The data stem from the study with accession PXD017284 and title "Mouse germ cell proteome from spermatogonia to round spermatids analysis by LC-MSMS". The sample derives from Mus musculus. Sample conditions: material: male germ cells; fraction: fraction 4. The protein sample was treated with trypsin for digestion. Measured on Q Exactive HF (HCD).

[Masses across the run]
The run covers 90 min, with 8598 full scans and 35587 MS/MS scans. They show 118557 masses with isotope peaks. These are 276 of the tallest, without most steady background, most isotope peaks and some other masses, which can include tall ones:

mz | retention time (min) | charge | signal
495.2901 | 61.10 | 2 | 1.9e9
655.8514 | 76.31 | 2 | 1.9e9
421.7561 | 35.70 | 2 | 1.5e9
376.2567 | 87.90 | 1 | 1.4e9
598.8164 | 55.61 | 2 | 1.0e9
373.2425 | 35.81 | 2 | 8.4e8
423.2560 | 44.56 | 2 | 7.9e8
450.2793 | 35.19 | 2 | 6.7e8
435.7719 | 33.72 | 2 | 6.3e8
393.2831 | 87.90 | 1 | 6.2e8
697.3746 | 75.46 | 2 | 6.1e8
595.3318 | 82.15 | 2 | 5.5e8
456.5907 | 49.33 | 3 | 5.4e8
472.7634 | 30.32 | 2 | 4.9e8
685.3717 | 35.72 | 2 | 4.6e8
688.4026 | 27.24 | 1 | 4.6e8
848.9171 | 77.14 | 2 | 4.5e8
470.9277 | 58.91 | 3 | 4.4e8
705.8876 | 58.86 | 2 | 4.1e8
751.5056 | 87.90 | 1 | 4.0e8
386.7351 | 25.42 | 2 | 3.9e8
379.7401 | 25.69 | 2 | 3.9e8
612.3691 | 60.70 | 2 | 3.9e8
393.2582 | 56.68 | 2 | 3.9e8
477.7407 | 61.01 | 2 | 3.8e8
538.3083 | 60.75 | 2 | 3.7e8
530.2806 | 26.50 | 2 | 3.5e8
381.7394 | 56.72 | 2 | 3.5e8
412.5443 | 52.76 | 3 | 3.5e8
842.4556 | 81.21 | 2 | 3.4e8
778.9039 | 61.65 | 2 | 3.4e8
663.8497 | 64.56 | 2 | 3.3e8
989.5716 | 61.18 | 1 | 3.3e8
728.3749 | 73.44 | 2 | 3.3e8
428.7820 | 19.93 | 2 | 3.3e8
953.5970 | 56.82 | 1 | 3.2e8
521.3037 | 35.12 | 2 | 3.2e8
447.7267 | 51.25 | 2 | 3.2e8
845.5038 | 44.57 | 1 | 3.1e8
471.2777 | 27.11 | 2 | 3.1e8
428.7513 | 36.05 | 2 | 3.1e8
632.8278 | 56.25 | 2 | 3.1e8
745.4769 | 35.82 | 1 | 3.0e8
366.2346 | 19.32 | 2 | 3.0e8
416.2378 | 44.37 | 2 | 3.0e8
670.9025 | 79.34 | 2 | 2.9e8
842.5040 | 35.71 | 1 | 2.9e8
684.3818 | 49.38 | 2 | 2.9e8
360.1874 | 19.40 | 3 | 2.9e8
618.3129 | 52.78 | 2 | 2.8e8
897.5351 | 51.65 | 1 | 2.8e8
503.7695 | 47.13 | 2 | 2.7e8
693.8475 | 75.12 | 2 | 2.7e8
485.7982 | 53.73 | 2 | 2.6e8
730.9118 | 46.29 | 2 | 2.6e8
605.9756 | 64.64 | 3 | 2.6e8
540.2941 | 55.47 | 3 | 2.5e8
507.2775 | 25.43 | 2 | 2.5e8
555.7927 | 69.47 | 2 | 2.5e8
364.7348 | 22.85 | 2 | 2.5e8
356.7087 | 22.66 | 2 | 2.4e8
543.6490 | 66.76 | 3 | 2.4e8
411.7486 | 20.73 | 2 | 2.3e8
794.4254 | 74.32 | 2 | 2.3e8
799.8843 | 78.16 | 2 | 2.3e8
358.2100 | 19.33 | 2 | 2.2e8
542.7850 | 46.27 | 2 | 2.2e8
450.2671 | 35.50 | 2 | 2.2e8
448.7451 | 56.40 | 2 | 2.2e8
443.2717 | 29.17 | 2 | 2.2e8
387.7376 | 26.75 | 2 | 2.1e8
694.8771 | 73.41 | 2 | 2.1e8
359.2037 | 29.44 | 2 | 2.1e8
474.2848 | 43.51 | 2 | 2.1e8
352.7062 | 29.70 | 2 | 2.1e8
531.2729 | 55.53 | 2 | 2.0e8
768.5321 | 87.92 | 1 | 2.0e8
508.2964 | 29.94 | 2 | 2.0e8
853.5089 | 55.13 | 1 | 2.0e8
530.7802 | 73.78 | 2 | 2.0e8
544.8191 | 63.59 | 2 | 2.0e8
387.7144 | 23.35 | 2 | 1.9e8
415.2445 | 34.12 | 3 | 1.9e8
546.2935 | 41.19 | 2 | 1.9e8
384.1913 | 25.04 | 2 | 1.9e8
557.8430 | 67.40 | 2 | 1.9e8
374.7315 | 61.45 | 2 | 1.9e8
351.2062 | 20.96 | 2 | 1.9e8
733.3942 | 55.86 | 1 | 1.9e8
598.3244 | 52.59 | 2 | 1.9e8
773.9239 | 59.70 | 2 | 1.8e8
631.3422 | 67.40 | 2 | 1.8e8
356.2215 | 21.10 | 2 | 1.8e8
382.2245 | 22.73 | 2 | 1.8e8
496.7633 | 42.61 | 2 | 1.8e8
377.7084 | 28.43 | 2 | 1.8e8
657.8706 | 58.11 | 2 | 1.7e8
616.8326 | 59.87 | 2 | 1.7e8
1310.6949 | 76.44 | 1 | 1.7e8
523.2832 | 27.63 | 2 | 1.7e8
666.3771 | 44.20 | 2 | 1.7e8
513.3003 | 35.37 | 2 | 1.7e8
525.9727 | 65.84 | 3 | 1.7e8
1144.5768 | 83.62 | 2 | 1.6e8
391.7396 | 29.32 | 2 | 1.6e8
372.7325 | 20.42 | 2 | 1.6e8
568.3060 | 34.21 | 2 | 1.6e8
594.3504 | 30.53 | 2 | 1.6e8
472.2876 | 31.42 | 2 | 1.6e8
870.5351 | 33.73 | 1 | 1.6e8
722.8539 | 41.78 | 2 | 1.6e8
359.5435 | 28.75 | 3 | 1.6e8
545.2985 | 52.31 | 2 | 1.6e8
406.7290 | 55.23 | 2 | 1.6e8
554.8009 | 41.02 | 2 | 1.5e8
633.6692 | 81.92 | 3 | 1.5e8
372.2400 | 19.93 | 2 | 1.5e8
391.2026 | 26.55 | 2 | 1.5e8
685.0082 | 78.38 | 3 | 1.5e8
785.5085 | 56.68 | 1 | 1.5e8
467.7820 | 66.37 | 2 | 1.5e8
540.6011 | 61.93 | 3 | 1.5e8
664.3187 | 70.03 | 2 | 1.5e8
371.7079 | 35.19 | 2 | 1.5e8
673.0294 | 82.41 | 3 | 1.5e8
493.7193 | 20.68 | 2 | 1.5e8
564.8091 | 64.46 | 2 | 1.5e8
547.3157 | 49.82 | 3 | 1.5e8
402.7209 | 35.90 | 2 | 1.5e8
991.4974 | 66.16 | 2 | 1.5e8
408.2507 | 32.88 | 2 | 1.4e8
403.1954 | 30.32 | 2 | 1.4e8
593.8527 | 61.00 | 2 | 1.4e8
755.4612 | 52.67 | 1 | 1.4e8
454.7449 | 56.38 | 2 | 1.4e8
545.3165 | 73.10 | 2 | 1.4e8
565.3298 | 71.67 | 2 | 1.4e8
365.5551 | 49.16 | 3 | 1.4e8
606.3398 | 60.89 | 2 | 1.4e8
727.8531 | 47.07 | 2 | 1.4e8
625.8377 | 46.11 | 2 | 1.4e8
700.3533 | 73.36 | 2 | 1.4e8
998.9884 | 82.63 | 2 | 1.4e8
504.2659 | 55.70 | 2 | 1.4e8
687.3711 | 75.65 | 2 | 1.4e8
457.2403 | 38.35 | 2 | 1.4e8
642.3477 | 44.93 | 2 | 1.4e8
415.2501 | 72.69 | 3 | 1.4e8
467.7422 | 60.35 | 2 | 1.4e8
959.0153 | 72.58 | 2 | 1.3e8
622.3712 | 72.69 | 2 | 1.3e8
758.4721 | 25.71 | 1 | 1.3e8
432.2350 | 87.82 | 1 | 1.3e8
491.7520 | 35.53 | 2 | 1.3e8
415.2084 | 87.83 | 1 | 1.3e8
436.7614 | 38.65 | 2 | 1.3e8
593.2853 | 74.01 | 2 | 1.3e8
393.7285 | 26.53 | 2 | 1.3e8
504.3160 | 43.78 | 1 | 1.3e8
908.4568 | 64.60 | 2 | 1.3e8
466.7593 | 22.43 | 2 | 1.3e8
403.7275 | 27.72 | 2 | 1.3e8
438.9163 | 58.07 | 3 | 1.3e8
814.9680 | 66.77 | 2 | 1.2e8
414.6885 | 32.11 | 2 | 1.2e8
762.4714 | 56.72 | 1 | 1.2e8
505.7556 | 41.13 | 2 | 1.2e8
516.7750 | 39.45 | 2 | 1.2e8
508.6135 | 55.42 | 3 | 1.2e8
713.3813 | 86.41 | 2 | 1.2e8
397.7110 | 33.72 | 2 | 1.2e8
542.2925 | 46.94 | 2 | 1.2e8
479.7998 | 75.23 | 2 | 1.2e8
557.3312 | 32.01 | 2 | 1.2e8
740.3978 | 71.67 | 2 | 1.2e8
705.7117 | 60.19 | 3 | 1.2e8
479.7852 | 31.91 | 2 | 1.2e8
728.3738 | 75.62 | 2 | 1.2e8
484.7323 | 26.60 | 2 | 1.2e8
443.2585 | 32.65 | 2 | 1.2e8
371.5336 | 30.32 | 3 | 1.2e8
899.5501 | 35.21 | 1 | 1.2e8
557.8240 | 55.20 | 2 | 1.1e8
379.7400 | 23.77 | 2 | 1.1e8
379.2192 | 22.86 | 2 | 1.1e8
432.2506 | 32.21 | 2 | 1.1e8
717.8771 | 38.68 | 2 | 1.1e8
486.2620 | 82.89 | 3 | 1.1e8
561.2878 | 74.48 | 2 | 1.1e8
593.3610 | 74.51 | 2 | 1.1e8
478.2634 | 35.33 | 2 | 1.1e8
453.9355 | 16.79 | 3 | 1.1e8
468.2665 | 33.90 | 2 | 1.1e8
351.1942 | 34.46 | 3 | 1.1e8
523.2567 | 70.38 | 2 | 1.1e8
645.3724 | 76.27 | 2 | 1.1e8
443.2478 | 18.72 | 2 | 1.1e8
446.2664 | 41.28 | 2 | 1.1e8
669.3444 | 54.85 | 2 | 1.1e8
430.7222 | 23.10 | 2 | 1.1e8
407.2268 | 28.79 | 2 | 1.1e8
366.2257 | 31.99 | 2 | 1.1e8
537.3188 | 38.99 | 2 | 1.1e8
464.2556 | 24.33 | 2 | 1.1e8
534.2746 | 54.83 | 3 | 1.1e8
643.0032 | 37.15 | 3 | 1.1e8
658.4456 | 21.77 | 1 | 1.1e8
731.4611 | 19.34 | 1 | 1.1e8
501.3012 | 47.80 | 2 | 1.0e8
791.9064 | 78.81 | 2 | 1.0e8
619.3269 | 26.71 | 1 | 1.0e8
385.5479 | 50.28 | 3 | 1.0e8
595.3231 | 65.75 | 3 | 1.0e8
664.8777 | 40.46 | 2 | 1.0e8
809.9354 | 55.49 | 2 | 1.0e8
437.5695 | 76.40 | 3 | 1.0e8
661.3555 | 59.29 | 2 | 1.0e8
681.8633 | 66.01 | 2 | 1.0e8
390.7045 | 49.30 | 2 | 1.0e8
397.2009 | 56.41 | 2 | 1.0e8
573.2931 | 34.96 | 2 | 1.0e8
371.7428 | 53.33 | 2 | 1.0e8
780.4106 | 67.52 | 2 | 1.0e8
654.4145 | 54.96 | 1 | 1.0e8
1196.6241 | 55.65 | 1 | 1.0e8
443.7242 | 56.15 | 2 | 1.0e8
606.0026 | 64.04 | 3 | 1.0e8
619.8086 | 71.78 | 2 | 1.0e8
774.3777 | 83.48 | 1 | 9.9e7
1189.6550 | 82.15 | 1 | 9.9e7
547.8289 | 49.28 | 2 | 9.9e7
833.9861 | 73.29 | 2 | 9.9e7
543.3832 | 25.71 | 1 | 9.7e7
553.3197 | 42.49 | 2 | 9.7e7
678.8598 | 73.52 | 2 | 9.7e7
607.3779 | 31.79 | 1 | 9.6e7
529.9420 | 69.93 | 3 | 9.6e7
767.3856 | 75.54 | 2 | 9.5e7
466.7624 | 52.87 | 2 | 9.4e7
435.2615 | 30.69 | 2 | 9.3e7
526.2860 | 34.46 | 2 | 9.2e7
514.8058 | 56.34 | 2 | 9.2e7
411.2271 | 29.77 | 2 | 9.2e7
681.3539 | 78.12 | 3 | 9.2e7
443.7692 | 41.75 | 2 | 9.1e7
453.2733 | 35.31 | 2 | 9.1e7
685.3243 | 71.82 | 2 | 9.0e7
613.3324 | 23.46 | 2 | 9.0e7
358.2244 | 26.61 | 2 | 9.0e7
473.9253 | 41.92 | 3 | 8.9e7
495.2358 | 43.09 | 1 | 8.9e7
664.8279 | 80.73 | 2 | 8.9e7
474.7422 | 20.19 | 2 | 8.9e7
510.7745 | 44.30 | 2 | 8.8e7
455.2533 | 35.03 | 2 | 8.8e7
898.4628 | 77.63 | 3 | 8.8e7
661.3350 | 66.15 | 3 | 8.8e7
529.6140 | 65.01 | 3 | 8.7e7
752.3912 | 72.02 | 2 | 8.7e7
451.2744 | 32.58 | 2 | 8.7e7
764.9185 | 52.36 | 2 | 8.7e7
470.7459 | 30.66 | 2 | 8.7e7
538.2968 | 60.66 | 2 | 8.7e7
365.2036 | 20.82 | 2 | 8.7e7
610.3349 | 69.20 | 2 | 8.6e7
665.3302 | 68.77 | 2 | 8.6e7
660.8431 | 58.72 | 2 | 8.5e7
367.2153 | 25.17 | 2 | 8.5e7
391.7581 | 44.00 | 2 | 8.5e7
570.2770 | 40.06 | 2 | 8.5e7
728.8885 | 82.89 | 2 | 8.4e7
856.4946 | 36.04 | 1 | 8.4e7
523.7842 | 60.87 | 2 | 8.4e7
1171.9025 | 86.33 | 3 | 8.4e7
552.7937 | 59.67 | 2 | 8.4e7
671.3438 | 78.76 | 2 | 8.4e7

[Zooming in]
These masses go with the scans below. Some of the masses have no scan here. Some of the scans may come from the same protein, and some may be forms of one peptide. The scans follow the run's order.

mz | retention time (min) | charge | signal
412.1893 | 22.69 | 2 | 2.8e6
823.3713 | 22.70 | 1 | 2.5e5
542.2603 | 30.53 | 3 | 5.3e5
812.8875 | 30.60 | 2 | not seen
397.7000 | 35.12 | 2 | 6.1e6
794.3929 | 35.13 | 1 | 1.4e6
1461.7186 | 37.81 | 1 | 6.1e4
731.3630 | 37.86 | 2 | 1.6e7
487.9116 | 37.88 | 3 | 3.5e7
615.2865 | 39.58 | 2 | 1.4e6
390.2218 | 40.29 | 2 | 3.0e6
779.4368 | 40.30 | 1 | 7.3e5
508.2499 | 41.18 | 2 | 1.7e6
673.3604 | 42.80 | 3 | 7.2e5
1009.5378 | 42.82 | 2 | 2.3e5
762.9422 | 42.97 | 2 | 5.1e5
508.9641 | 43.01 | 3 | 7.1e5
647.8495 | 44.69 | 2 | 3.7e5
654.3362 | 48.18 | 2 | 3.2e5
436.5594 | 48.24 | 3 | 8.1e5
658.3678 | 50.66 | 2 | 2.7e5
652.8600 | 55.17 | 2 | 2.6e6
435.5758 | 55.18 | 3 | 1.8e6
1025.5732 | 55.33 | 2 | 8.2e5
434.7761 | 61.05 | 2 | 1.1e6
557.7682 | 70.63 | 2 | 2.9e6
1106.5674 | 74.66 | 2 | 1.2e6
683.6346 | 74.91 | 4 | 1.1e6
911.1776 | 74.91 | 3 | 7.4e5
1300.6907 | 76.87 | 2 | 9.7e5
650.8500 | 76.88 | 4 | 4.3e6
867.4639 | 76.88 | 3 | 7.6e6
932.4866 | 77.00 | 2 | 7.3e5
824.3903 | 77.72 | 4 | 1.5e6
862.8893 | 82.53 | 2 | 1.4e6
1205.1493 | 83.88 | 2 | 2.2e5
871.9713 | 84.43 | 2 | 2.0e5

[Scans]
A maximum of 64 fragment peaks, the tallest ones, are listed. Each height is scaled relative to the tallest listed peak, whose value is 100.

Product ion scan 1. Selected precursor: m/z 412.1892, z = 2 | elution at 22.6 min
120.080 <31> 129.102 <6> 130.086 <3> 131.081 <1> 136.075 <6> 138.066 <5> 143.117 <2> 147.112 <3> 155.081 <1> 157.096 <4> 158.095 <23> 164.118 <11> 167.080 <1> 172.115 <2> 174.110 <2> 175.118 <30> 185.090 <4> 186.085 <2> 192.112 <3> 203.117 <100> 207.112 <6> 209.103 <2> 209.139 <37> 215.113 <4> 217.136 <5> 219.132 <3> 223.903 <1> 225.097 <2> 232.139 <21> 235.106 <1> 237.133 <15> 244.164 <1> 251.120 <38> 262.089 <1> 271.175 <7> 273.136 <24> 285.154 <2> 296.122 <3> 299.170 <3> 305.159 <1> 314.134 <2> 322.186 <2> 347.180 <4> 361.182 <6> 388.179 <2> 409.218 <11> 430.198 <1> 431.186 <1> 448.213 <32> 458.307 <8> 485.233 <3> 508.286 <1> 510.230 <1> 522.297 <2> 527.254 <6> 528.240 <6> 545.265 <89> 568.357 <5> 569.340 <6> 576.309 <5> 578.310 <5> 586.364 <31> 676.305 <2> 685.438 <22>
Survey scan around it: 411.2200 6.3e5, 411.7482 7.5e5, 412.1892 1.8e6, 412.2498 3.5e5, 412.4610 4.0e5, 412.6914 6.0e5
Proposed peptide: FMPSEGR
Assignment confidence: confident
From: Alpha-actinin-1 (Actn1, Q7TPR4) (or a close relative)
Ions assigned: 120.08 [Imm-F], 157.10 [internal PS-CO], 167.08 [internal PS-H2O], 175.12 [y1+], 185.09 [internal PS], 215.11 [y2-NH3+], 232.14 [y2+], 251.12 [a2+], 273.14 [y5++], 296.12 [internal PSE-H2O], 314.13 [internal PSE], 361.18 [y3+], 430.20 [y4-H2O+], 431.19 [y4-NH3+], 448.21 [y4+], 527.25 [y5-H2O+], 528.24 [y5-NH3+], 545.27 [y5+], 676.31 [y6+]

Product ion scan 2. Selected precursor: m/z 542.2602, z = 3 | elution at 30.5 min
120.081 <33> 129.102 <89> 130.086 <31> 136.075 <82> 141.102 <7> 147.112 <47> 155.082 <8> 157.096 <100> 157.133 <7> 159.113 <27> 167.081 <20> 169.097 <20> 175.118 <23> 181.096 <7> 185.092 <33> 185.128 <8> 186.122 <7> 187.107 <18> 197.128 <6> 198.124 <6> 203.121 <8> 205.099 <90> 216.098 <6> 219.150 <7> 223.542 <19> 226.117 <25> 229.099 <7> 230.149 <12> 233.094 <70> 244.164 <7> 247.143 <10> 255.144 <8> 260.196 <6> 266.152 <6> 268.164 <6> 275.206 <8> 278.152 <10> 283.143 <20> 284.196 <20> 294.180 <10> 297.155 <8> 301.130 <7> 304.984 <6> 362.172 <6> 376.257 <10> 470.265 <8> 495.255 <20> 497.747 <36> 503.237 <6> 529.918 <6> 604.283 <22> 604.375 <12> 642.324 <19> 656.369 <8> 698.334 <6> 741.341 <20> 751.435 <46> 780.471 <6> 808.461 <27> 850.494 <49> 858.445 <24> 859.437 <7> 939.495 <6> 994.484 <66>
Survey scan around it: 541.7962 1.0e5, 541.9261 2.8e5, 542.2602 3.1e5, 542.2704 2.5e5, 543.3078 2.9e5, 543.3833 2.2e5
Proposed peptide: MPSVSQPGVHTAC(+57.02)PR picked at isotope +1
Assignment confidence: probable
From: Lysine-specific demethylase 6A (Kdm6a, O70546)
Ions assigned: 175.12 [y1+], 229.10 [b2+], 255.14 [y2-NH3+], 362.17 [y6-H2O++], 497.75 [y9++], 503.24 [y4+], 604.28 [y5+], 698.33 [y13++], 741.34 [y6+], 994.48 [y9+]

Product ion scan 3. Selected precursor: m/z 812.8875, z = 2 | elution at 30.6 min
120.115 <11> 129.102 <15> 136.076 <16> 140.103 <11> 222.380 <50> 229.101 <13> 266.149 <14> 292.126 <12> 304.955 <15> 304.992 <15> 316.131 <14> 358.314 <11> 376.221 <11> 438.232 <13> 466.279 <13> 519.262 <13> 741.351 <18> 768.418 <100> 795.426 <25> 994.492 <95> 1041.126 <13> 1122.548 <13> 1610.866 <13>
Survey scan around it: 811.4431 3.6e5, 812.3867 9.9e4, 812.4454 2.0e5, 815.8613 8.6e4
Proposed peptide: MPSVSQPGVHTAC(+57.02)PR picked at isotope +1
Assignment confidence: probable
From: Lysine-specific demethylase 6A (Kdm6a, O70546)
Ions assigned: 229.10 [b2+], 316.13 [b3+], 741.35 [y6+], 994.49 [y9+], 1122.55 [y10+]

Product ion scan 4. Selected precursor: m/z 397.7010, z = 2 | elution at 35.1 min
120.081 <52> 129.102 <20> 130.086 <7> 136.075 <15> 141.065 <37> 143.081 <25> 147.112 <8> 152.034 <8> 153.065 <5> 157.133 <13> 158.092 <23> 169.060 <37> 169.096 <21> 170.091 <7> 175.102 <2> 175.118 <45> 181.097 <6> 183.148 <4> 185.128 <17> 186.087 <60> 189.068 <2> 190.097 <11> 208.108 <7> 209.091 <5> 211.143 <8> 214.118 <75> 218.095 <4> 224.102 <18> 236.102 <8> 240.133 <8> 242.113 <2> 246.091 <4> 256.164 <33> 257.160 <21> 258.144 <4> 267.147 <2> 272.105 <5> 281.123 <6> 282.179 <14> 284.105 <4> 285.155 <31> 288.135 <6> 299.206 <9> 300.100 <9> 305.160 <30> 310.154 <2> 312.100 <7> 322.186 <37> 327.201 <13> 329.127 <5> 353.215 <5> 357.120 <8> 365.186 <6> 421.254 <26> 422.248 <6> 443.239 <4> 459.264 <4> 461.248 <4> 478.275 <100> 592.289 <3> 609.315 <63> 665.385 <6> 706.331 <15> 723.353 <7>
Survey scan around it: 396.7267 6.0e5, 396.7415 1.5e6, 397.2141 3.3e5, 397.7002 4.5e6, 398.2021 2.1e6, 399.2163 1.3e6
Proposed peptide: ANMGVFR
Assignment confidence: confident
From: TBC1 domain family member 13 (Tbc1d13, Q8R3D1)
Ions assigned: 120.08 [Imm-F], 158.09 [a2+], 169.06 [b2-NH3+], 175.12 [y1+], 186.09 [b2+], 189.07 [internal MG], 218.10 [internal NM-CO], 246.09 [internal NM], 288.14 [internal MGV], 300.10 [b3-NH3+], 305.16 [y5++], 322.19 [y2+], 357.12 [b4-NH3+], 421.25 [y3+], 461.25 [y4-NH3+], 478.28 [y4+], 592.29 [y5-NH3+], 609.32 [y5+], 706.33 [y6-NH3+], 723.35 [y6+]

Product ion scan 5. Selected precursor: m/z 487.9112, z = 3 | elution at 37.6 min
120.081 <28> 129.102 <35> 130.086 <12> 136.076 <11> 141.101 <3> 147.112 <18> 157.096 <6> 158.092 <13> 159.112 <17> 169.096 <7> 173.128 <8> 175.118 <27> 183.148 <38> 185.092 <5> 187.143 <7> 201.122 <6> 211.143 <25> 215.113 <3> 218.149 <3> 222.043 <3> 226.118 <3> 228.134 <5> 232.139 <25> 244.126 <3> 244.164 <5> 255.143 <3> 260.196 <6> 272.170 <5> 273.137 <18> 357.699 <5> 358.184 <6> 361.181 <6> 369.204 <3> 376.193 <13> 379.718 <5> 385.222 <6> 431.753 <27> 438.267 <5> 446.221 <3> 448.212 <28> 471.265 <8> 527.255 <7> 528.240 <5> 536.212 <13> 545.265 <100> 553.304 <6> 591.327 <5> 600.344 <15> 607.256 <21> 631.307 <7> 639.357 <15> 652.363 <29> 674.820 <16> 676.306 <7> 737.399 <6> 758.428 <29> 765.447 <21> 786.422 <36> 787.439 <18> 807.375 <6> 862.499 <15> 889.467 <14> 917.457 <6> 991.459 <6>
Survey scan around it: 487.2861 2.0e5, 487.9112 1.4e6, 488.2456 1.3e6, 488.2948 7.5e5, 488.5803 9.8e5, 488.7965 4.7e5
Against scan 1, the neutral mass is about 638.35 Da heavier. The peaks in common include scan 1's y1+, y2+, y3+, y4+, y5+, y5++ and y6+.
Proposed peptide: LSNRPAFMPSEGR
Assignment confidence: confident
From: Alpha-actinin-1 (Actn1, Q7TPR4) (or a close relative)
Ions assigned: 120.08 [Imm-F], 141.10 [internal PA-CO], 157.10 [internal PS-CO], 158.09 [y1-NH3+], 169.10 [internal PA], 173.13 [a2+], 175.12 [y1+], 185.09 [internal PS], 201.12 [b2+], 215.11 [y2-NH3+], 232.14 [y2+], 273.14 [y5++], 358.18 [internal SNR], 361.18 [y3+], 448.21 [y4+], 471.27 [b4+], 527.26 [y5-H2O+], 528.24 [y5-NH3+], 545.27 [y5+], 631.31 [y11++], 639.36 [b6+], 674.82 [y12++], 676.31 [y6+], 758.43 [a7+], 786.42 [b7+], 889.47 [a8+], 917.46 [b8+], 991.46 [y9+]

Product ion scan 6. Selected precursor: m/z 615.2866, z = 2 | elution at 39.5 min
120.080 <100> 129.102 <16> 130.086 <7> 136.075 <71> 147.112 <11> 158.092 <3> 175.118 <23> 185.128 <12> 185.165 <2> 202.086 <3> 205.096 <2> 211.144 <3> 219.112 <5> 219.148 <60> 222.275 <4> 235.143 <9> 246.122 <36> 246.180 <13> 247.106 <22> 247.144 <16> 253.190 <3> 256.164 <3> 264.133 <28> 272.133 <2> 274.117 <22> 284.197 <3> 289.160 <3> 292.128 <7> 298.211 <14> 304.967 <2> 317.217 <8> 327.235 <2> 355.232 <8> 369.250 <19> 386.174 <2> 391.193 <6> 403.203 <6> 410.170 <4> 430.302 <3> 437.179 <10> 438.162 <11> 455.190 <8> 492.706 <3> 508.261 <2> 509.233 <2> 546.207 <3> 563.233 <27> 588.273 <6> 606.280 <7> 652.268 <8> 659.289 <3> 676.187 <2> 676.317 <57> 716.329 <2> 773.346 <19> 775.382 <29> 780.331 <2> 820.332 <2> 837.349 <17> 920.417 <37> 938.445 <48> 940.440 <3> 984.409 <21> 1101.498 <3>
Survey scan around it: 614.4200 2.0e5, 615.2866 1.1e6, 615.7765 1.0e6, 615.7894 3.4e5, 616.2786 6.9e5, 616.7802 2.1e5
Proposed peptide: QYYVLC(+57.02)NNR
Assignment confidence: confident
From: ATP-dependent RNA helicase DDX19A (Ddx19a, Q61655)
Ions assigned: 136.08 [Imm-Y], 158.09 [y1-NH3+], 175.12 [y1+], 264.13 [a2+], 272.13 [y2-NH3+], 274.12 [b2-H2O+], 289.16 [y2+], 292.13 [b2+], 386.17 [y3-NH3+], 403.20 [y3+], 437.18 [b3-H2O+], 438.16 [b3-NH3+], 455.19 [b3+], 546.21 [y4-NH3+], 563.23 [y4+], 606.28 [precursor-H2O++], 659.29 [y5-NH3+], 676.32 [y5+], 775.38 [y6+], 938.45 [y7+], 1101.50 [y8+]

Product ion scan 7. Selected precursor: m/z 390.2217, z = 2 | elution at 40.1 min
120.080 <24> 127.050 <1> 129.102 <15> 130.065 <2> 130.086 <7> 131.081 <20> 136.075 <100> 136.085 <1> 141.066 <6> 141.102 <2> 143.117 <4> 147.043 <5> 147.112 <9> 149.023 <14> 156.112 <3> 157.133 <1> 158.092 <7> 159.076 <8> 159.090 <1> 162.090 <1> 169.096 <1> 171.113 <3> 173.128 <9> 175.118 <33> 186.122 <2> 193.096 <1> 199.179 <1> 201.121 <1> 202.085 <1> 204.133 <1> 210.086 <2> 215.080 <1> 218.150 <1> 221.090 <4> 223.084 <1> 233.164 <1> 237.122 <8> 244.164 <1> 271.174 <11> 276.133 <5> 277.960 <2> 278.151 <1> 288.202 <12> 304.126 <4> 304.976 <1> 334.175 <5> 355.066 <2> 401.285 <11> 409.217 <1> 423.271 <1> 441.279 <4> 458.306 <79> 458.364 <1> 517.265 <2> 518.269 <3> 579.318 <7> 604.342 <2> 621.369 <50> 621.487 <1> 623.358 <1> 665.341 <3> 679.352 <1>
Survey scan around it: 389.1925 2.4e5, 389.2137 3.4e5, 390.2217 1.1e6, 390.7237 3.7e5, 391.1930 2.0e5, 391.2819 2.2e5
Proposed peptide: GTYGLLR
Assignment confidence: confident
From: DNA (cytosine-5)-methyltransferase 3A (Dnmt3a, O88508)
Ions assigned: 131.08 [a2+], 136.08 [Imm-Y], 141.07 [b2-H2O+], 143.12 [internal GL-CO], 158.09 [y1-NH3+], 159.08 [b2+], 171.11 [internal GL], 175.12 [y1+], 193.10 [internal YG-CO], 221.09 [internal YG], 271.17 [y2-NH3+], 288.20 [y2+], 304.13 [b3-H2O+], 334.18 [internal YGL], 401.29 [y3+], 441.28 [y4-NH3+], 458.31 [y4+], 604.34 [y5-NH3+], 621.37 [y5+]

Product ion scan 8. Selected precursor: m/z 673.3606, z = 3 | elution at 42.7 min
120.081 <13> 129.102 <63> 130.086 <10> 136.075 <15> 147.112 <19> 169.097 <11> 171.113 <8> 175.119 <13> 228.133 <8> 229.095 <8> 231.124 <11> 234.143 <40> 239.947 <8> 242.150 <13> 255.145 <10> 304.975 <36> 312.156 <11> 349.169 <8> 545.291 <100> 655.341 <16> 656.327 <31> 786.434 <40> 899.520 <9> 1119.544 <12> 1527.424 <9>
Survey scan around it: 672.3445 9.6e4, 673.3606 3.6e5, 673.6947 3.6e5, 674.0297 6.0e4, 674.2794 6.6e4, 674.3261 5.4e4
Proposed peptide: KHNLGINNNNILQPVDSK
Assignment confidence: probable
From: Macoilin (Maco1, Q7TQE6)
Ions assigned: 129.10 [y1-H2O+], 130.09 [y1-NH3+], 147.11 [y1+], 171.11 [internal LG], 228.13 [internal NL], 234.14 [y2+], 242.15 [internal LQ], 312.16 [internal PVD], 349.17 [y3+], 545.29 [y5+], 655.34 [y6-H2O+], 656.33 [y6-NH3+], 786.43 [y7+], 899.52 [y8+], 1119.54 [b10+]

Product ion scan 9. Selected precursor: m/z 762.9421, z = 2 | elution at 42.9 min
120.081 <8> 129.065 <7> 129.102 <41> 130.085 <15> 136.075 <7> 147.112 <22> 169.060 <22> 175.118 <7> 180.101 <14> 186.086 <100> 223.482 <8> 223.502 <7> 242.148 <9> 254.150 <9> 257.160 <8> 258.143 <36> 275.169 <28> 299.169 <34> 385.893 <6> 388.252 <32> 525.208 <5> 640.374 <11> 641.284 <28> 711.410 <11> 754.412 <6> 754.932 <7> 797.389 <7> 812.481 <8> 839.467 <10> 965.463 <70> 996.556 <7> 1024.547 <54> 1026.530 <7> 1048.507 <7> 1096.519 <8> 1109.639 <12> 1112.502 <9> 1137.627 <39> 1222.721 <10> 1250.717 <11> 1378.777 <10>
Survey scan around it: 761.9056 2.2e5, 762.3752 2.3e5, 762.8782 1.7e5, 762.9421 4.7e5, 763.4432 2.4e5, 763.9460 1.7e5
Proposed peptide: RQLEIAQGQILQK
Assignment confidence: confident
From: Macoilin (Maco1, Q7TQE6)
Ions assigned: 129.10 [y1-H2O+], 130.09 [y1-NH3+], 147.11 [y1+], 257.16 [y2-H2O+], 258.14 [y2-NH3+], 275.17 [y2+], 299.17 [internal GQI], 388.25 [y3+], 640.37 [b5+], 711.41 [b6+], 839.47 [b7+], 996.56 [a9+], 1024.55 [b9+], 1109.64 [a10+], 1137.63 [b10+], 1222.72 [a11+], 1250.72 [b11+], 1378.78 [b12+]

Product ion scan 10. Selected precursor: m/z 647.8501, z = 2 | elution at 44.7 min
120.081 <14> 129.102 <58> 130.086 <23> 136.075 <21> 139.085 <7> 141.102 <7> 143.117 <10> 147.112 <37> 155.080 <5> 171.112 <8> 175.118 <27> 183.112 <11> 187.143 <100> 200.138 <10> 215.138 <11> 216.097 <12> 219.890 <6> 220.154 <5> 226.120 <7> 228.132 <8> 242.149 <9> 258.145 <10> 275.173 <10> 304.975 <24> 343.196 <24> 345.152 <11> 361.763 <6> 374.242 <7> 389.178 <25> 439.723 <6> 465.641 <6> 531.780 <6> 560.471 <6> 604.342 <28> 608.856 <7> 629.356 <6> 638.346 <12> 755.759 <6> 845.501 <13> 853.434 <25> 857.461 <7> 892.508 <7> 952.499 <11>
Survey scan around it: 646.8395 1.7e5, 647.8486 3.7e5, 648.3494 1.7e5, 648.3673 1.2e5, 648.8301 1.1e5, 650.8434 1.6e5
Proposed peptide: TLQVSQYSLQK
Assignment confidence: confident
From: Coiled-coil domain-containing protein 73 (Ccdc73, Q8CDM4)
Ions assigned: 129.10 [y1-H2O+], 130.09 [y1-NH3+], 136.08 [Imm-Y], 147.11 [y1+], 187.14 [a2+], 200.14 [internal QV-CO], 215.14 [b2+], 216.10 [internal SQ], 228.13 [internal QV], 242.15 [internal LQ], 258.15 [y2-NH3+], 275.17 [y2+], 343.20 [b3+], 531.78 [y9-H2O++], 638.35 [y5+], 853.43 [y7+], 952.50 [y8+]

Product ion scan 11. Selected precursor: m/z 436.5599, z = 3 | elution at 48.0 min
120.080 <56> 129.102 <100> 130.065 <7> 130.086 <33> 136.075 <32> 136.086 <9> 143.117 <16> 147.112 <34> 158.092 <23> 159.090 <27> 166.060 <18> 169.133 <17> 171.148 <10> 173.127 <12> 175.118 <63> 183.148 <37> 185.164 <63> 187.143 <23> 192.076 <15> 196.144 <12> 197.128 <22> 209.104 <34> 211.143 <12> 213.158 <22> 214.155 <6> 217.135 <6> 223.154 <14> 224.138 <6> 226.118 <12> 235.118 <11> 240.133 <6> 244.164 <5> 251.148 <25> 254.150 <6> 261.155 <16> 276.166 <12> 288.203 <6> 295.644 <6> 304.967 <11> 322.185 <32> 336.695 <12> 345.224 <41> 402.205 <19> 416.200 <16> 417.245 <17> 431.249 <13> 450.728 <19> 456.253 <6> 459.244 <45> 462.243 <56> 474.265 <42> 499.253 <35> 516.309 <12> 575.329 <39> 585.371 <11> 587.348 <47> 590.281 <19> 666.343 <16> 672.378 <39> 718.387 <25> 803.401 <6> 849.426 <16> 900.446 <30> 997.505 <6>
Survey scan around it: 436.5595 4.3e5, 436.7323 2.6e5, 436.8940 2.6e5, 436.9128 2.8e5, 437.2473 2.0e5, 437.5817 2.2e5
Proposed peptide: AHIHMMLEGLR
Assignment confidence: confident
From: Protein UXT (Uxt, Q9WTZ0)
Ions assigned: 158.09 [y1-NH3+], 175.12 [y1+], 209.10 [b2+], 288.20 [y2+], 295.64 [b5++], 322.19 [b3+], 345.22 [y3+], 431.25 [a4+], 456.25 [y4-H2O+], 459.24 [b4+], 474.27 [y4+], 587.35 [y5+], 590.28 [b5+], 718.39 [y6+], 849.43 [y7+]

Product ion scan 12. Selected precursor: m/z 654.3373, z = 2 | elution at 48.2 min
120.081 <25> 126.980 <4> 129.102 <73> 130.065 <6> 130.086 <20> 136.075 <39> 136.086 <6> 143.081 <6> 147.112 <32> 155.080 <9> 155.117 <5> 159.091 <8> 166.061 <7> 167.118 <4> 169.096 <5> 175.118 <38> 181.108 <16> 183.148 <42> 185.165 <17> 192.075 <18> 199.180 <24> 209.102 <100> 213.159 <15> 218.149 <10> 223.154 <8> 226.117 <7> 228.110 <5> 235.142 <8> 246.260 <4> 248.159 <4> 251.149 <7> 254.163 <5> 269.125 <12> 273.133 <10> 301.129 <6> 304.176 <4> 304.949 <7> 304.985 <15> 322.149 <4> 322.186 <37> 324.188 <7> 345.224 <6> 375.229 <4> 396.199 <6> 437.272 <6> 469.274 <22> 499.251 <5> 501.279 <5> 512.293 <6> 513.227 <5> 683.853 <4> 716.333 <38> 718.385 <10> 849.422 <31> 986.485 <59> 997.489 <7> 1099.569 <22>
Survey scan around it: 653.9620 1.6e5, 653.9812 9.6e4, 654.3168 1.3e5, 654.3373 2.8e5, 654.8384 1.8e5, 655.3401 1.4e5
Same neutral mass as scan 11, in a different charge state and at about the same time. Shared peaks include that scan's b2+, b3+, y1+, y3+, y6+ and y7+.
Proposed peptide: AHIHMMLEGLR
Assignment confidence: confident
From: Protein UXT (Uxt, Q9WTZ0)
Ions assigned: 175.12 [y1+], 181.11 [a2+], 209.10 [b2+], 304.18 [b3-H2O+], 322.19 [b3+], 345.22 [y3+], 513.23 [internal IHMM], 718.39 [y6+], 849.42 [y7+], 986.49 [y8+], 1099.57 [y9+]

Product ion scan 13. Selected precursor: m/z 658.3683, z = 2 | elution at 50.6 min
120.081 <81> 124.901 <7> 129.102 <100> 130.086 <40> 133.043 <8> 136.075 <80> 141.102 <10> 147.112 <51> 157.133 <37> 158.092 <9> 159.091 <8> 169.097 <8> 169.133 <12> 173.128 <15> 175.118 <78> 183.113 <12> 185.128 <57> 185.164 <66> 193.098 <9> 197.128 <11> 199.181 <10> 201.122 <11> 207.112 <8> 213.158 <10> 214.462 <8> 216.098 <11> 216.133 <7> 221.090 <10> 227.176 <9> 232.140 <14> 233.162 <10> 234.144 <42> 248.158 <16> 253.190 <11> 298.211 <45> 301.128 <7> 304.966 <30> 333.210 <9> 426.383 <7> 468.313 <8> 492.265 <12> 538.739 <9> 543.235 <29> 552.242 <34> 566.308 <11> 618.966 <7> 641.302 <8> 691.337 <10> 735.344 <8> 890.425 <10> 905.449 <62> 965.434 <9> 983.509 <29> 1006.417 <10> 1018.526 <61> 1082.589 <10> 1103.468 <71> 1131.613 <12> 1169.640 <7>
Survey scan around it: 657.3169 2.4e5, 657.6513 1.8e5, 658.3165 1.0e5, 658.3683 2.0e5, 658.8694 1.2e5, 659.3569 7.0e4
Proposed peptide: LAILGIHNEVSK + a sodium ion in place of a proton (+21.982 Da) (site open)
Assignment confidence: probable
From: Alpha-actinin-1 (Actn1, Q7TPR4)
Ions assigned: 129.10 [y1-H2O+], 130.09 [y1-NH3+], 147.11 [y1+], 157.13 [a2+], 185.13 [b2+], 216.13 [y2-H2O+], 234.14 [y2+], 298.21 [b3+], 333.21 [y3+], 468.31 [b5+], 492.27 [b9++], 566.31 [y10++], 735.34 [y6+], 905.45 [y8+], 983.51 [b9+], 1018.53 [y9+], 1082.59 [b10+], 1131.61 [y10+], 1169.64 [b11+]

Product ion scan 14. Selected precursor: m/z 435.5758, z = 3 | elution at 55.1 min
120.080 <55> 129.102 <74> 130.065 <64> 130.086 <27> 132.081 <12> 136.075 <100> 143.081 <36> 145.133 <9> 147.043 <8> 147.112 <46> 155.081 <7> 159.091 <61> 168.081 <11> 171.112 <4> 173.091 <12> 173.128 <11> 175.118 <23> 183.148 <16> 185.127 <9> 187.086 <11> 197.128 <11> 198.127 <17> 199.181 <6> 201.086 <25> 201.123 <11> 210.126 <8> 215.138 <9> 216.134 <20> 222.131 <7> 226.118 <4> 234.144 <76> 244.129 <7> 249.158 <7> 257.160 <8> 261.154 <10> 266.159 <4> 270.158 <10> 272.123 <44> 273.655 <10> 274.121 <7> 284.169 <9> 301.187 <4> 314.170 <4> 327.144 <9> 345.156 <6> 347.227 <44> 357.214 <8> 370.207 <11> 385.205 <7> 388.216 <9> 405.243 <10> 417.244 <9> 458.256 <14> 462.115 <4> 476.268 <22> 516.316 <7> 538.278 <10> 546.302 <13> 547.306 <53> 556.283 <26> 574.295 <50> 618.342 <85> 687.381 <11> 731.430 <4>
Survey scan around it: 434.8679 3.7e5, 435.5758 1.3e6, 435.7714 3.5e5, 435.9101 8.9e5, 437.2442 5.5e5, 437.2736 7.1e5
Proposed peptide: KTASWLAAELSK
Assignment confidence: confident
From: ATP-dependent RNA helicase DDX19A (Ddx19a, Q61655)
Ions assigned: 129.10 [y1-H2O+], 130.09 [y1-NH3+], 143.08 [internal AA], 147.11 [y1+], 155.08 [internal TA-H2O], 159.09 [Imm-W], 173.09 [internal TA], 173.13 [internal LS-CO], 185.13 [internal LA], 201.09 [internal AE], 201.12 [internal LS], 216.13 [y2-H2O+], 234.14 [y2+], 272.12 [internal AAE], 301.19 [b3+], 314.17 [internal AEL], 327.14 [internal ASW-H2O], 345.16 [internal ASW], 347.23 [y3+], 357.21 [y7-H2O++], 370.21 [b4-H2O+], 385.21 [internal LAAE], 388.22 [b4+], 458.26 [y4-H2O+], 476.27 [y4+], 546.30 [a5+], 547.31 [y5+], 556.28 [b5-H2O+], 574.30 [b5+], 618.34 [y6+], 687.38 [b6+], 731.43 [y7+]

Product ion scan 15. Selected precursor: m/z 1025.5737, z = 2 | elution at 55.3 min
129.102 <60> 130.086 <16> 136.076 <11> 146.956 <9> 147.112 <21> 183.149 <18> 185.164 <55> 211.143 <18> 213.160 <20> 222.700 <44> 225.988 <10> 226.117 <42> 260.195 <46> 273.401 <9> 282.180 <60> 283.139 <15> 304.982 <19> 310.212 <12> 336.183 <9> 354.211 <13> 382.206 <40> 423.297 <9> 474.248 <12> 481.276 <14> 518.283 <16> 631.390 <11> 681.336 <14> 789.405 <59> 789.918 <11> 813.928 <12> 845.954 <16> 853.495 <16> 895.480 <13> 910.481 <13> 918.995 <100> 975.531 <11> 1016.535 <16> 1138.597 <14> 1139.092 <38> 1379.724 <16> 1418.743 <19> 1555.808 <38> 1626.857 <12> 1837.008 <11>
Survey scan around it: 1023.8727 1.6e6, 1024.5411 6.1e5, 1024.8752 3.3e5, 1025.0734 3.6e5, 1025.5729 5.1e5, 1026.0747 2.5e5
Proposed peptide: VLPLAHSQRPVGLYEELK picked at isotope +1
Assignment confidence: confident
From: Multiple inositol polyphosphate phosphatase 1 (Minpp1, Q9Z2L6)
Ions assigned: 129.10 [y1-H2O+], 130.09 [y1-NH3+], 136.08 [Imm-Y], 147.11 [y1+], 183.15 [internal LP-CO], 185.16 [a2+], 211.14 [internal LP], 213.16 [b2+], 260.20 [y2+], 282.18 [internal PLA], 310.21 [b3+], 423.30 [b4+], 518.28 [y4+], 631.39 [b6+], 681.34 [y5+], 813.93 [y14++], 895.48 [b16++], 910.48 [y16-NH3++], 919.00 [y16++], 975.53 [y17++], 1418.74 [y12+], 1555.81 [y13+], 1626.86 [y14+], 1837.01 [y16+]

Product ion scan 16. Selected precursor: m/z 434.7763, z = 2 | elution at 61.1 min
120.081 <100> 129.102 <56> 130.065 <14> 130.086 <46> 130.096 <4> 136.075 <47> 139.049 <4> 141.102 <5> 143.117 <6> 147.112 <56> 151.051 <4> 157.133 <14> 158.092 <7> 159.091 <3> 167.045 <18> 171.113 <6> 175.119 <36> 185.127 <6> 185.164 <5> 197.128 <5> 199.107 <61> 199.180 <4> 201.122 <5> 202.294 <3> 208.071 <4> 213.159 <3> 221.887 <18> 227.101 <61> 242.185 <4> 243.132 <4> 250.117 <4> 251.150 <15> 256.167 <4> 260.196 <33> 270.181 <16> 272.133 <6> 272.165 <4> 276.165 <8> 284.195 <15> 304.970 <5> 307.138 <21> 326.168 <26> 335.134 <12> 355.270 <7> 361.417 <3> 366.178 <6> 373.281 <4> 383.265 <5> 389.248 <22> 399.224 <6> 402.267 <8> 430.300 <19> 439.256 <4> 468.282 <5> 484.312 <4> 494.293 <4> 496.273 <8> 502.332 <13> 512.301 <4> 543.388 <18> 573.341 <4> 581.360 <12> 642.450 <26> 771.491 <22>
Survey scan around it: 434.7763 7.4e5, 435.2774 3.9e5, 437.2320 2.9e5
Proposed peptide: PEVLGLLK
Assignment confidence: confident
From: Deoxyhypusine hydroxylase (Dohh, Q99LN9)
Ions assigned: 129.10 [y1-H2O+], 130.09 [y1-NH3+], 147.11 [y1+], 199.11 [a2+], 227.10 [b2+], 242.19 [y2-H2O+], 260.20 [y2+], 270.18 [internal VLG], 284.20 [internal LGL], 326.17 [b3+], 355.27 [y3-H2O+], 373.28 [y3+], 383.27 [internal VLGL], 399.22 [internal EVLG], 430.30 [y4+], 439.26 [b4+], 468.28 [a5+], 496.27 [b5+], 543.39 [y5+], 642.45 [y6+], 771.49 [y7+]

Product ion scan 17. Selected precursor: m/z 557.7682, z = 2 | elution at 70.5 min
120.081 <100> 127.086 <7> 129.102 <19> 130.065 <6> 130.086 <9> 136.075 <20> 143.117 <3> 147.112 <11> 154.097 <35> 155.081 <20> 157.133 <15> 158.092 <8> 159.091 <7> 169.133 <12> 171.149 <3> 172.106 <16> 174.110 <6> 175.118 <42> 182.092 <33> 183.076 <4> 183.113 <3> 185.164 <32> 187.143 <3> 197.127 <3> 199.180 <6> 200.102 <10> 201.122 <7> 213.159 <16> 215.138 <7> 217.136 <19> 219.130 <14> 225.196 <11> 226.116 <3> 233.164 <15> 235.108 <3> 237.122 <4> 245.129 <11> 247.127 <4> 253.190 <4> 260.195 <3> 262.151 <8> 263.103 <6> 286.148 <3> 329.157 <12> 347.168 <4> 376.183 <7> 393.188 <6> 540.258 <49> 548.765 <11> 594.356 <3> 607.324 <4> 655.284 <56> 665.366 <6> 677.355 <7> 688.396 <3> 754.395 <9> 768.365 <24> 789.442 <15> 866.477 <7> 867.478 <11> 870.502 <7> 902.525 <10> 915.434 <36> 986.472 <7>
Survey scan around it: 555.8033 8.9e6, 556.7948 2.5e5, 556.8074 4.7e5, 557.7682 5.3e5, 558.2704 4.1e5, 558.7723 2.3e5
Proposed peptide: QAFIDFMSR
Assignment confidence: confident
From: Alpha-actinin-1 (Actn1, Q7TPR4) (or a close relative)
Ions assigned: 120.08 [Imm-F], 158.09 [y1-NH3+], 172.11 [a2+], 175.12 [y1+], 182.09 [b2-H2O+], 183.08 [b2-NH3+], 200.10 [b2+], 235.11 [internal DF-CO], 262.15 [y2+], 263.10 [internal DF], 329.16 [b3-H2O+], 347.17 [b3+], 376.18 [internal FID], 393.19 [y3+], 540.26 [y4+], 548.77 [precursor-H2O++], 655.28 [y5+], 768.37 [y6+], 915.43 [y7+], 986.47 [y8+]

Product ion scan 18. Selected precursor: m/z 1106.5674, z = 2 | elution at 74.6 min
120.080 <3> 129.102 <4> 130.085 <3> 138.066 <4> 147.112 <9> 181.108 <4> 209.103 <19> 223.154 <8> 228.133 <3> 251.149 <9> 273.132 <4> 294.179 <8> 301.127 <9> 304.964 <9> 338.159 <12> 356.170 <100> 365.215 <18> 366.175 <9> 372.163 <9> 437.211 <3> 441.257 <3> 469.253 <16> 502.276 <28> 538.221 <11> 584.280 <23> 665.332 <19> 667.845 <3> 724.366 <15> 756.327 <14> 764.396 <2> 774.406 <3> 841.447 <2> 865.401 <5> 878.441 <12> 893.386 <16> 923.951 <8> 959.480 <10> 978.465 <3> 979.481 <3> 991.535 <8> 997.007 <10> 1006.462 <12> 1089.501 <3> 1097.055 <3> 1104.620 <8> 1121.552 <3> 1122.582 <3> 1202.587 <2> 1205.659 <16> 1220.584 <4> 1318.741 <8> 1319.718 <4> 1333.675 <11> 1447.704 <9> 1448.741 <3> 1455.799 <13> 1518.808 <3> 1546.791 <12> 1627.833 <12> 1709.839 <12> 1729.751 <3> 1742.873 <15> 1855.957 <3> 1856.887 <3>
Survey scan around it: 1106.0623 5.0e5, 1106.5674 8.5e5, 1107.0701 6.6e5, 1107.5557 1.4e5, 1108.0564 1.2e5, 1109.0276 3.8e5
Proposed peptide: no reliable match

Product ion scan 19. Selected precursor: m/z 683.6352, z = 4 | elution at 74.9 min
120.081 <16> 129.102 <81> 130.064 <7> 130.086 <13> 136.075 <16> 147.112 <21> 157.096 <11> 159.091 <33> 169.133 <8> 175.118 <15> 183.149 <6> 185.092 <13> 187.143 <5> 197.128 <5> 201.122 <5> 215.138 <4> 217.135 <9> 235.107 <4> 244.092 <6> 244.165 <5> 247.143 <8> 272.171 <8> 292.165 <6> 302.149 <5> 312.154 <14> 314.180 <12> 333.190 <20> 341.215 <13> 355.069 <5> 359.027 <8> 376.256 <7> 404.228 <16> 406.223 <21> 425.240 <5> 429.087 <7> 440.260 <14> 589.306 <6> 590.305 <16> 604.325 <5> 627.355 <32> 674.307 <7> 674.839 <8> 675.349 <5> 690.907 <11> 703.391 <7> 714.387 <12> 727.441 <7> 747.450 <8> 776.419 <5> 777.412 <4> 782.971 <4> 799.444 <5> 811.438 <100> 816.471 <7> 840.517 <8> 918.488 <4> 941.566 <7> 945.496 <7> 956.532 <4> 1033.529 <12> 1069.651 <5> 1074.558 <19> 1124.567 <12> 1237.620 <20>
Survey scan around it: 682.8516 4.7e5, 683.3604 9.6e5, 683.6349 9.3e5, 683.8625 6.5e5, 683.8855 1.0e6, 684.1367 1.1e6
Proposed peptide: KVLGDTLLTKPVDIAADGLPSPNQLR
Assignment confidence: probable
From: 1-phosphatidylinositol 4,5-bisphosphate phosphodiesterase gamma-1 (Plcg1, Q62077)
Ions assigned: 175.12 [y1+], 244.09 [internal ADG], 312.15 [internal PVD], 314.18 [y5++], 406.22 [y7++], 425.24 [internal PVDI], 627.36 [y5+], 690.91 [b13++], 714.39 [y6+], 727.44 [b7+], 747.45 [b14++], 782.97 [b15++], 811.44 [y7+], 840.52 [b8+], 941.57 [b9+], 1069.65 [b10+]

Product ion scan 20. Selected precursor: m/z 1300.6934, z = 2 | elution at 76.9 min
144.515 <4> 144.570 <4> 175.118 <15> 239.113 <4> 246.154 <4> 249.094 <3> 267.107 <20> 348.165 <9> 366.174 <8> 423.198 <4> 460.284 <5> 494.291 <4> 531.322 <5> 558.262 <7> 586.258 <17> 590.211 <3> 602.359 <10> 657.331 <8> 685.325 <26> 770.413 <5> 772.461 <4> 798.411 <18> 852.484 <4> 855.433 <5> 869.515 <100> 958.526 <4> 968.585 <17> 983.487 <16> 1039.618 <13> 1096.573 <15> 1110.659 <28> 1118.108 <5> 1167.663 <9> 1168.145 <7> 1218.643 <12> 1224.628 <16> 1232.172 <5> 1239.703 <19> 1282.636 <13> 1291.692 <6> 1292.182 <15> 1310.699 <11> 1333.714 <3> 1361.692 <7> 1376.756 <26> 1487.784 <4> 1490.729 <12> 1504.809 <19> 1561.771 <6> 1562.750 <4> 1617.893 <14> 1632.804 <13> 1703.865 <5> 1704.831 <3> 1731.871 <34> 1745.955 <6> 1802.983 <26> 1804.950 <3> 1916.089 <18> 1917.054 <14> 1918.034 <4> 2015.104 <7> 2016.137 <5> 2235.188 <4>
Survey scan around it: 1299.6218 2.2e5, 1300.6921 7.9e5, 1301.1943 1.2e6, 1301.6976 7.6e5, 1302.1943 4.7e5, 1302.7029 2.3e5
Proposed peptide: HEVGYVLGQLQHEAAVPGLAATLAR
Assignment confidence: confident
From: Deoxyhypusine hydroxylase (Dohh, Q99LN9)
Ions assigned: 175.12 [y1+], 239.11 [a2+], 246.15 [y2+], 249.09 [b2-H2O+], 267.11 [b2+], 348.17 [b3-H2O+], 366.17 [b3+], 423.20 [b4+], 460.28 [y4+], 531.32 [y5+], 558.26 [a5+], 586.26 [b5+], 602.36 [y6+], 657.33 [a6+], 685.33 [b6+], 770.41 [a7+], 772.46 [y8+], 798.41 [b7+], 852.48 [y9-NH3+], 855.43 [b8+], 869.52 [y9+], 958.53 [y19++], 968.59 [y10+], 983.49 [b9+], 1039.62 [y11+], 1096.57 [b10+], 1110.66 [y12+], 1118.11 [y22++], 1224.63 [b11+], 1232.17 [y24++], 1239.70 [y13+], 1291.69 [precursor-H2O++], 1292.18 [precursor-NH3++], 1361.69 [b12+], 1376.76 [y14+], 1487.78 [y15-NH3+], 1490.73 [b13+], 1504.81 [y15+], 1561.77 [b14+], 1617.89 [y16+], 1632.80 [b15+], 1731.87 [b16+], 1745.96 [y17+], 1802.98 [y18+], 2015.10 [y20+], 2235.19 [y22+]

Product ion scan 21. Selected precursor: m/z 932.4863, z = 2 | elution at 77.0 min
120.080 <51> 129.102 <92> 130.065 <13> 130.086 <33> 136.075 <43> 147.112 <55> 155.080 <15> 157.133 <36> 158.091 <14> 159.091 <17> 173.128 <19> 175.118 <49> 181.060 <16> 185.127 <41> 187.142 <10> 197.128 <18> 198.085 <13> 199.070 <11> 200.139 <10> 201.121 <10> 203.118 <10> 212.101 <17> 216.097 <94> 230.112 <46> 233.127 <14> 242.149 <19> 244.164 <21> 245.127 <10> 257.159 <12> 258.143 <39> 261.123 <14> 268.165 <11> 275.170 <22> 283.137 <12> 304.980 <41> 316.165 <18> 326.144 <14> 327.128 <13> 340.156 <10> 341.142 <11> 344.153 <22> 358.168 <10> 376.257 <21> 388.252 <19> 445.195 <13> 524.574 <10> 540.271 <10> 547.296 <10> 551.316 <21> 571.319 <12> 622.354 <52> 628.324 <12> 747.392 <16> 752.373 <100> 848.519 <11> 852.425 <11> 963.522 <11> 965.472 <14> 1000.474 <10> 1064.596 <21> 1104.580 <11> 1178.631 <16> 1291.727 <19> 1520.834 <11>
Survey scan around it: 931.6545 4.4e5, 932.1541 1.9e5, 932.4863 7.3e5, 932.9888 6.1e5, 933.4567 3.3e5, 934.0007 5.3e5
Proposed peptide: SQQTQLNTDLIAYLQK
Assignment confidence: confident
From: RWD domain-containing protein 2B (Rwdd2b, Q99M03)
Ions assigned: 129.10 [y1-H2O+], 130.09 [y1-NH3+], 136.08 [Imm-Y], 147.11 [y1+], 198.09 [b2-H2O+], 199.07 [b2-NH3+], 216.10 [b2+], 257.16 [y2-H2O+], 258.14 [y2-NH3+], 275.17 [y2+], 326.14 [b3-H2O+], 327.13 [b3-NH3+], 344.15 [b3+], 358.17 [internal QQT], 388.25 [y3+], 551.32 [y4+], 622.35 [y5+], 848.52 [y7+], 1064.60 [y9+], 1178.63 [y10+], 1291.73 [y11+], 1520.83 [y13+]

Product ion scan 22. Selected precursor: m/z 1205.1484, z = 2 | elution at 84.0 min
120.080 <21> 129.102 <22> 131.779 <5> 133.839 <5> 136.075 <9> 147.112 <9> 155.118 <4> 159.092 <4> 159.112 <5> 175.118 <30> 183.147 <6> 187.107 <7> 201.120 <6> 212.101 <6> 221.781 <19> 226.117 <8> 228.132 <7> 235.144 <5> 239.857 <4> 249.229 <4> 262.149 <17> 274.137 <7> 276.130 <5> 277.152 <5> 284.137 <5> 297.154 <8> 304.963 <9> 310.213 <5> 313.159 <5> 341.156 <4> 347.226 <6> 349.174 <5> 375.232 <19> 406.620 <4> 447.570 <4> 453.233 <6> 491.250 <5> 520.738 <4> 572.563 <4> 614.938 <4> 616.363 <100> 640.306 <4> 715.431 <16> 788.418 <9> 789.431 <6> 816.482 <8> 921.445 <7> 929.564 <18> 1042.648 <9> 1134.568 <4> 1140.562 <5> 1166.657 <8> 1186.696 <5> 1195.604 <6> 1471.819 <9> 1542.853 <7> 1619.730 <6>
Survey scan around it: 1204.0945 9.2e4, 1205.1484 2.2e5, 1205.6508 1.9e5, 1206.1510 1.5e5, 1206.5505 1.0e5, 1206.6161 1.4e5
Proposed peptide: NLGPWGELATDNVILTVPTASLK
Assignment confidence: probable
From: TRPM8 channel-associated factor 2 (Tcaf2, Q921K8)
Ions assigned: 129.10 [y1-H2O+], 147.11 [y1+], 159.09 [Imm-W], 228.13 [b2+], 341.16 [internal GPW], 347.23 [y3+], 616.36 [y6+], 715.43 [y7+], 816.48 [y8+], 921.45 [b9-NH3+], 929.56 [y9+], 1042.65 [y10+], 1471.82 [y14+], 1542.85 [y15+]

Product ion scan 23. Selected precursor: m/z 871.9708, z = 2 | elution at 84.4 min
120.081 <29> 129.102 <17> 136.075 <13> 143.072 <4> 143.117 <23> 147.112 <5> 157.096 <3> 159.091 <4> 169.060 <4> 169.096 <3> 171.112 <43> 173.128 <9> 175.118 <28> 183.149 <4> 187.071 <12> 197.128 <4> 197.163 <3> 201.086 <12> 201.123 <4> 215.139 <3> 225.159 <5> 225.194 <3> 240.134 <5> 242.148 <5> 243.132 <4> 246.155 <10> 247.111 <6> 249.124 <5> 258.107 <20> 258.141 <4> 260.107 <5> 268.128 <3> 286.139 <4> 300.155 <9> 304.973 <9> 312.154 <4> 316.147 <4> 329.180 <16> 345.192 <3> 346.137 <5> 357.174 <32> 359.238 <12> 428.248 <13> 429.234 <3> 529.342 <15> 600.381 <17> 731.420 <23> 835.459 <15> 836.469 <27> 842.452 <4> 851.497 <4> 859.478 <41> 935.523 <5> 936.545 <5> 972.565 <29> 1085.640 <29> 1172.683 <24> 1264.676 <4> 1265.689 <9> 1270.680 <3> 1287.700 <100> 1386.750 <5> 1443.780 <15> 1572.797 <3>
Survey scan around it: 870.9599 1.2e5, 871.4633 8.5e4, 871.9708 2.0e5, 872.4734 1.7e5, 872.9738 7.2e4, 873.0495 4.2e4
Proposed peptide: VAEGVN(+0.98)SLLQMAGLLAR
Assignment confidence: confident
From: Replication factor C subunit 2 (Rfc2, Q9WUK4)
Ions assigned: 129.10 [internal GV-CO], 143.12 [a2+], 157.10 [internal GV], 169.06 [internal EG-H2O], 171.11 [b2+], 173.13 [internal SL-CO], 175.12 [y1+], 187.07 [internal EG], 201.09 [internal AE], 201.12 [internal SL], 242.15 [internal LQ], 246.16 [y2+], 258.11 [internal AEG], 260.11 [internal QM], 268.13 [internal EGV-H2O], 286.14 [internal EGV], 300.16 [b3+], 316.15 [internal N(+0.98)SL], 329.18 [a4+], 357.17 [b4+], 359.24 [y3+], 429.23 [internal N(+0.98)SLL], 529.34 [y5+], 600.38 [y6+], 731.42 [y7+], 842.45 [y8-NH3+], 859.48 [y8+], 972.57 [y9+], 1085.64 [y10+], 1172.68 [y11+], 1270.68 [y12-NH3+], 1287.70 [y12+], 1443.78 [y14+]

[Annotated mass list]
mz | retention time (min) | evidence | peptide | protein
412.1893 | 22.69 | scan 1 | FMPSEGR | Actn1 (or a close relative)
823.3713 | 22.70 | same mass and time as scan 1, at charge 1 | FMPSEGR | Actn1 (or a close relative)
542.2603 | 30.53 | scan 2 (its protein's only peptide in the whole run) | MPSVSQPGVHTAC(+57.02)PR picked at isotope +1 | Kdm6a (rests on one peptide)
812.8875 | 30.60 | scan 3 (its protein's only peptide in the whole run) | MPSVSQPGVHTAC(+57.02)PR picked at isotope +1 | Kdm6a (rests on one peptide)
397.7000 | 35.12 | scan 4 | ANMGVFR | Tbc1d13
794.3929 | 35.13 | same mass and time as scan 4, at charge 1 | ANMGVFR | Tbc1d13
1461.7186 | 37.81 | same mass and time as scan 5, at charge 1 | LSNRPAFMPSEGR | Actn1 (or a close relative)
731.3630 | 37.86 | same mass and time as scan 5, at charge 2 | LSNRPAFMPSEGR | Actn1 (or a close relative)
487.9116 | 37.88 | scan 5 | LSNRPAFMPSEGR | Actn1 (or a close relative)
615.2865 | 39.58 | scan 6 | QYYVLC(+57.02)NNR | Ddx19a
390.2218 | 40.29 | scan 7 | GTYGLLR | Dnmt3a
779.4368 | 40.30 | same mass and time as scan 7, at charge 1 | GTYGLLR | Dnmt3a
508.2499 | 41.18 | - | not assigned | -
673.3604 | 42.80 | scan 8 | KHNLGINNNNILQPVDSK | Maco1
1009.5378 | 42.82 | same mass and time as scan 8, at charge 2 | KHNLGINNNNILQPVDSK | Maco1
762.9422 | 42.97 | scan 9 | RQLEIAQGQILQK | Maco1
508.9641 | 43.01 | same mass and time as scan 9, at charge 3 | RQLEIAQGQILQK | Maco1
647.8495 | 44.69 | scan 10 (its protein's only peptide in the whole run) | TLQVSQYSLQK | Ccdc73 (rests on one peptide)
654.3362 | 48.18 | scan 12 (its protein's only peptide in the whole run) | AHIHMMLEGLR | Uxt (rests on one peptide)
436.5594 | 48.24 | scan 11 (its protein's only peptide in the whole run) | AHIHMMLEGLR | Uxt (rests on one peptide)
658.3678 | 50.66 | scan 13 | LAILGIHNEVSK and a sodium ion in place of a proton (+21.982 Da), position not fixed by the fragments | Actn1
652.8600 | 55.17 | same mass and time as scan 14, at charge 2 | KTASWLAAELSK | Ddx19a
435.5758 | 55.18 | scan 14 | KTASWLAAELSK | Ddx19a
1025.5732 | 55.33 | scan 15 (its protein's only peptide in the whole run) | VLPLAHSQRPVGLYEELK picked at isotope +1 | Minpp1 (rests on one peptide)
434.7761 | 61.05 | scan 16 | PEVLGLLK | Dohh
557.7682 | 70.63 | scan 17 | QAFIDFMSR | Actn1 (or a close relative)
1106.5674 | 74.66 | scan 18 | not assigned | -
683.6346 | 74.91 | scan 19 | KVLGDTLLTKPVDIAADGLPSPNQLR | Plcg1
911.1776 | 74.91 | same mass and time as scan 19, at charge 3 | KVLGDTLLTKPVDIAADGLPSPNQLR | Plcg1
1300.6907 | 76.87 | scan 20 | HEVGYVLGQLQHEAAVPGLAATLAR | Dohh
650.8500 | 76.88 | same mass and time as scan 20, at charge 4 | HEVGYVLGQLQHEAAVPGLAATLAR | Dohh
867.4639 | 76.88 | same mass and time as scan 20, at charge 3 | HEVGYVLGQLQHEAAVPGLAATLAR | Dohh
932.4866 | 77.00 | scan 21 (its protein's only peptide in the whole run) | SQQTQLNTDLIAYLQK | Rwdd2b (rests on one peptide)
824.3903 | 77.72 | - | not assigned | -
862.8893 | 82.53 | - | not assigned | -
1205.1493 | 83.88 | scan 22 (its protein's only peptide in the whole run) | NLGPWGELATDNVILTVPTASLK | Tcaf2 (rests on one peptide)
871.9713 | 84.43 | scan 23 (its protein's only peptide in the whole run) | VAEGVN(+0.98)SLLQMAGLLAR | Rfc2 (rests on one peptide)

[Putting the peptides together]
- Scans 1, 5, 13 and 17: 4 peptides of Alpha-actinin-1 (Actn1, Q7TPR4). These scans cover residues 347-359, 566-577 and 810-818 of its 892 residues. 3 of the peptides could also come from a close relative.
- Scans 6 and 14: 2 peptides of ATP-dependent RNA helicase DDX19A (Ddx19a, Q61655). These scans cover residues 308-316 and 343-354 of its 478 residues.
- Scans 8 and 9: 2 peptides of Macoilin (Maco1, Q7TQE6). These scans cover residues 265-282 and 591-603 of its 664 residues.
- Scans 16 and 20: 2 peptides of Deoxyhypusine hydroxylase (Dohh, Q99LN9). These scans cover residues 101-108 and 208-232 of its 302 residues.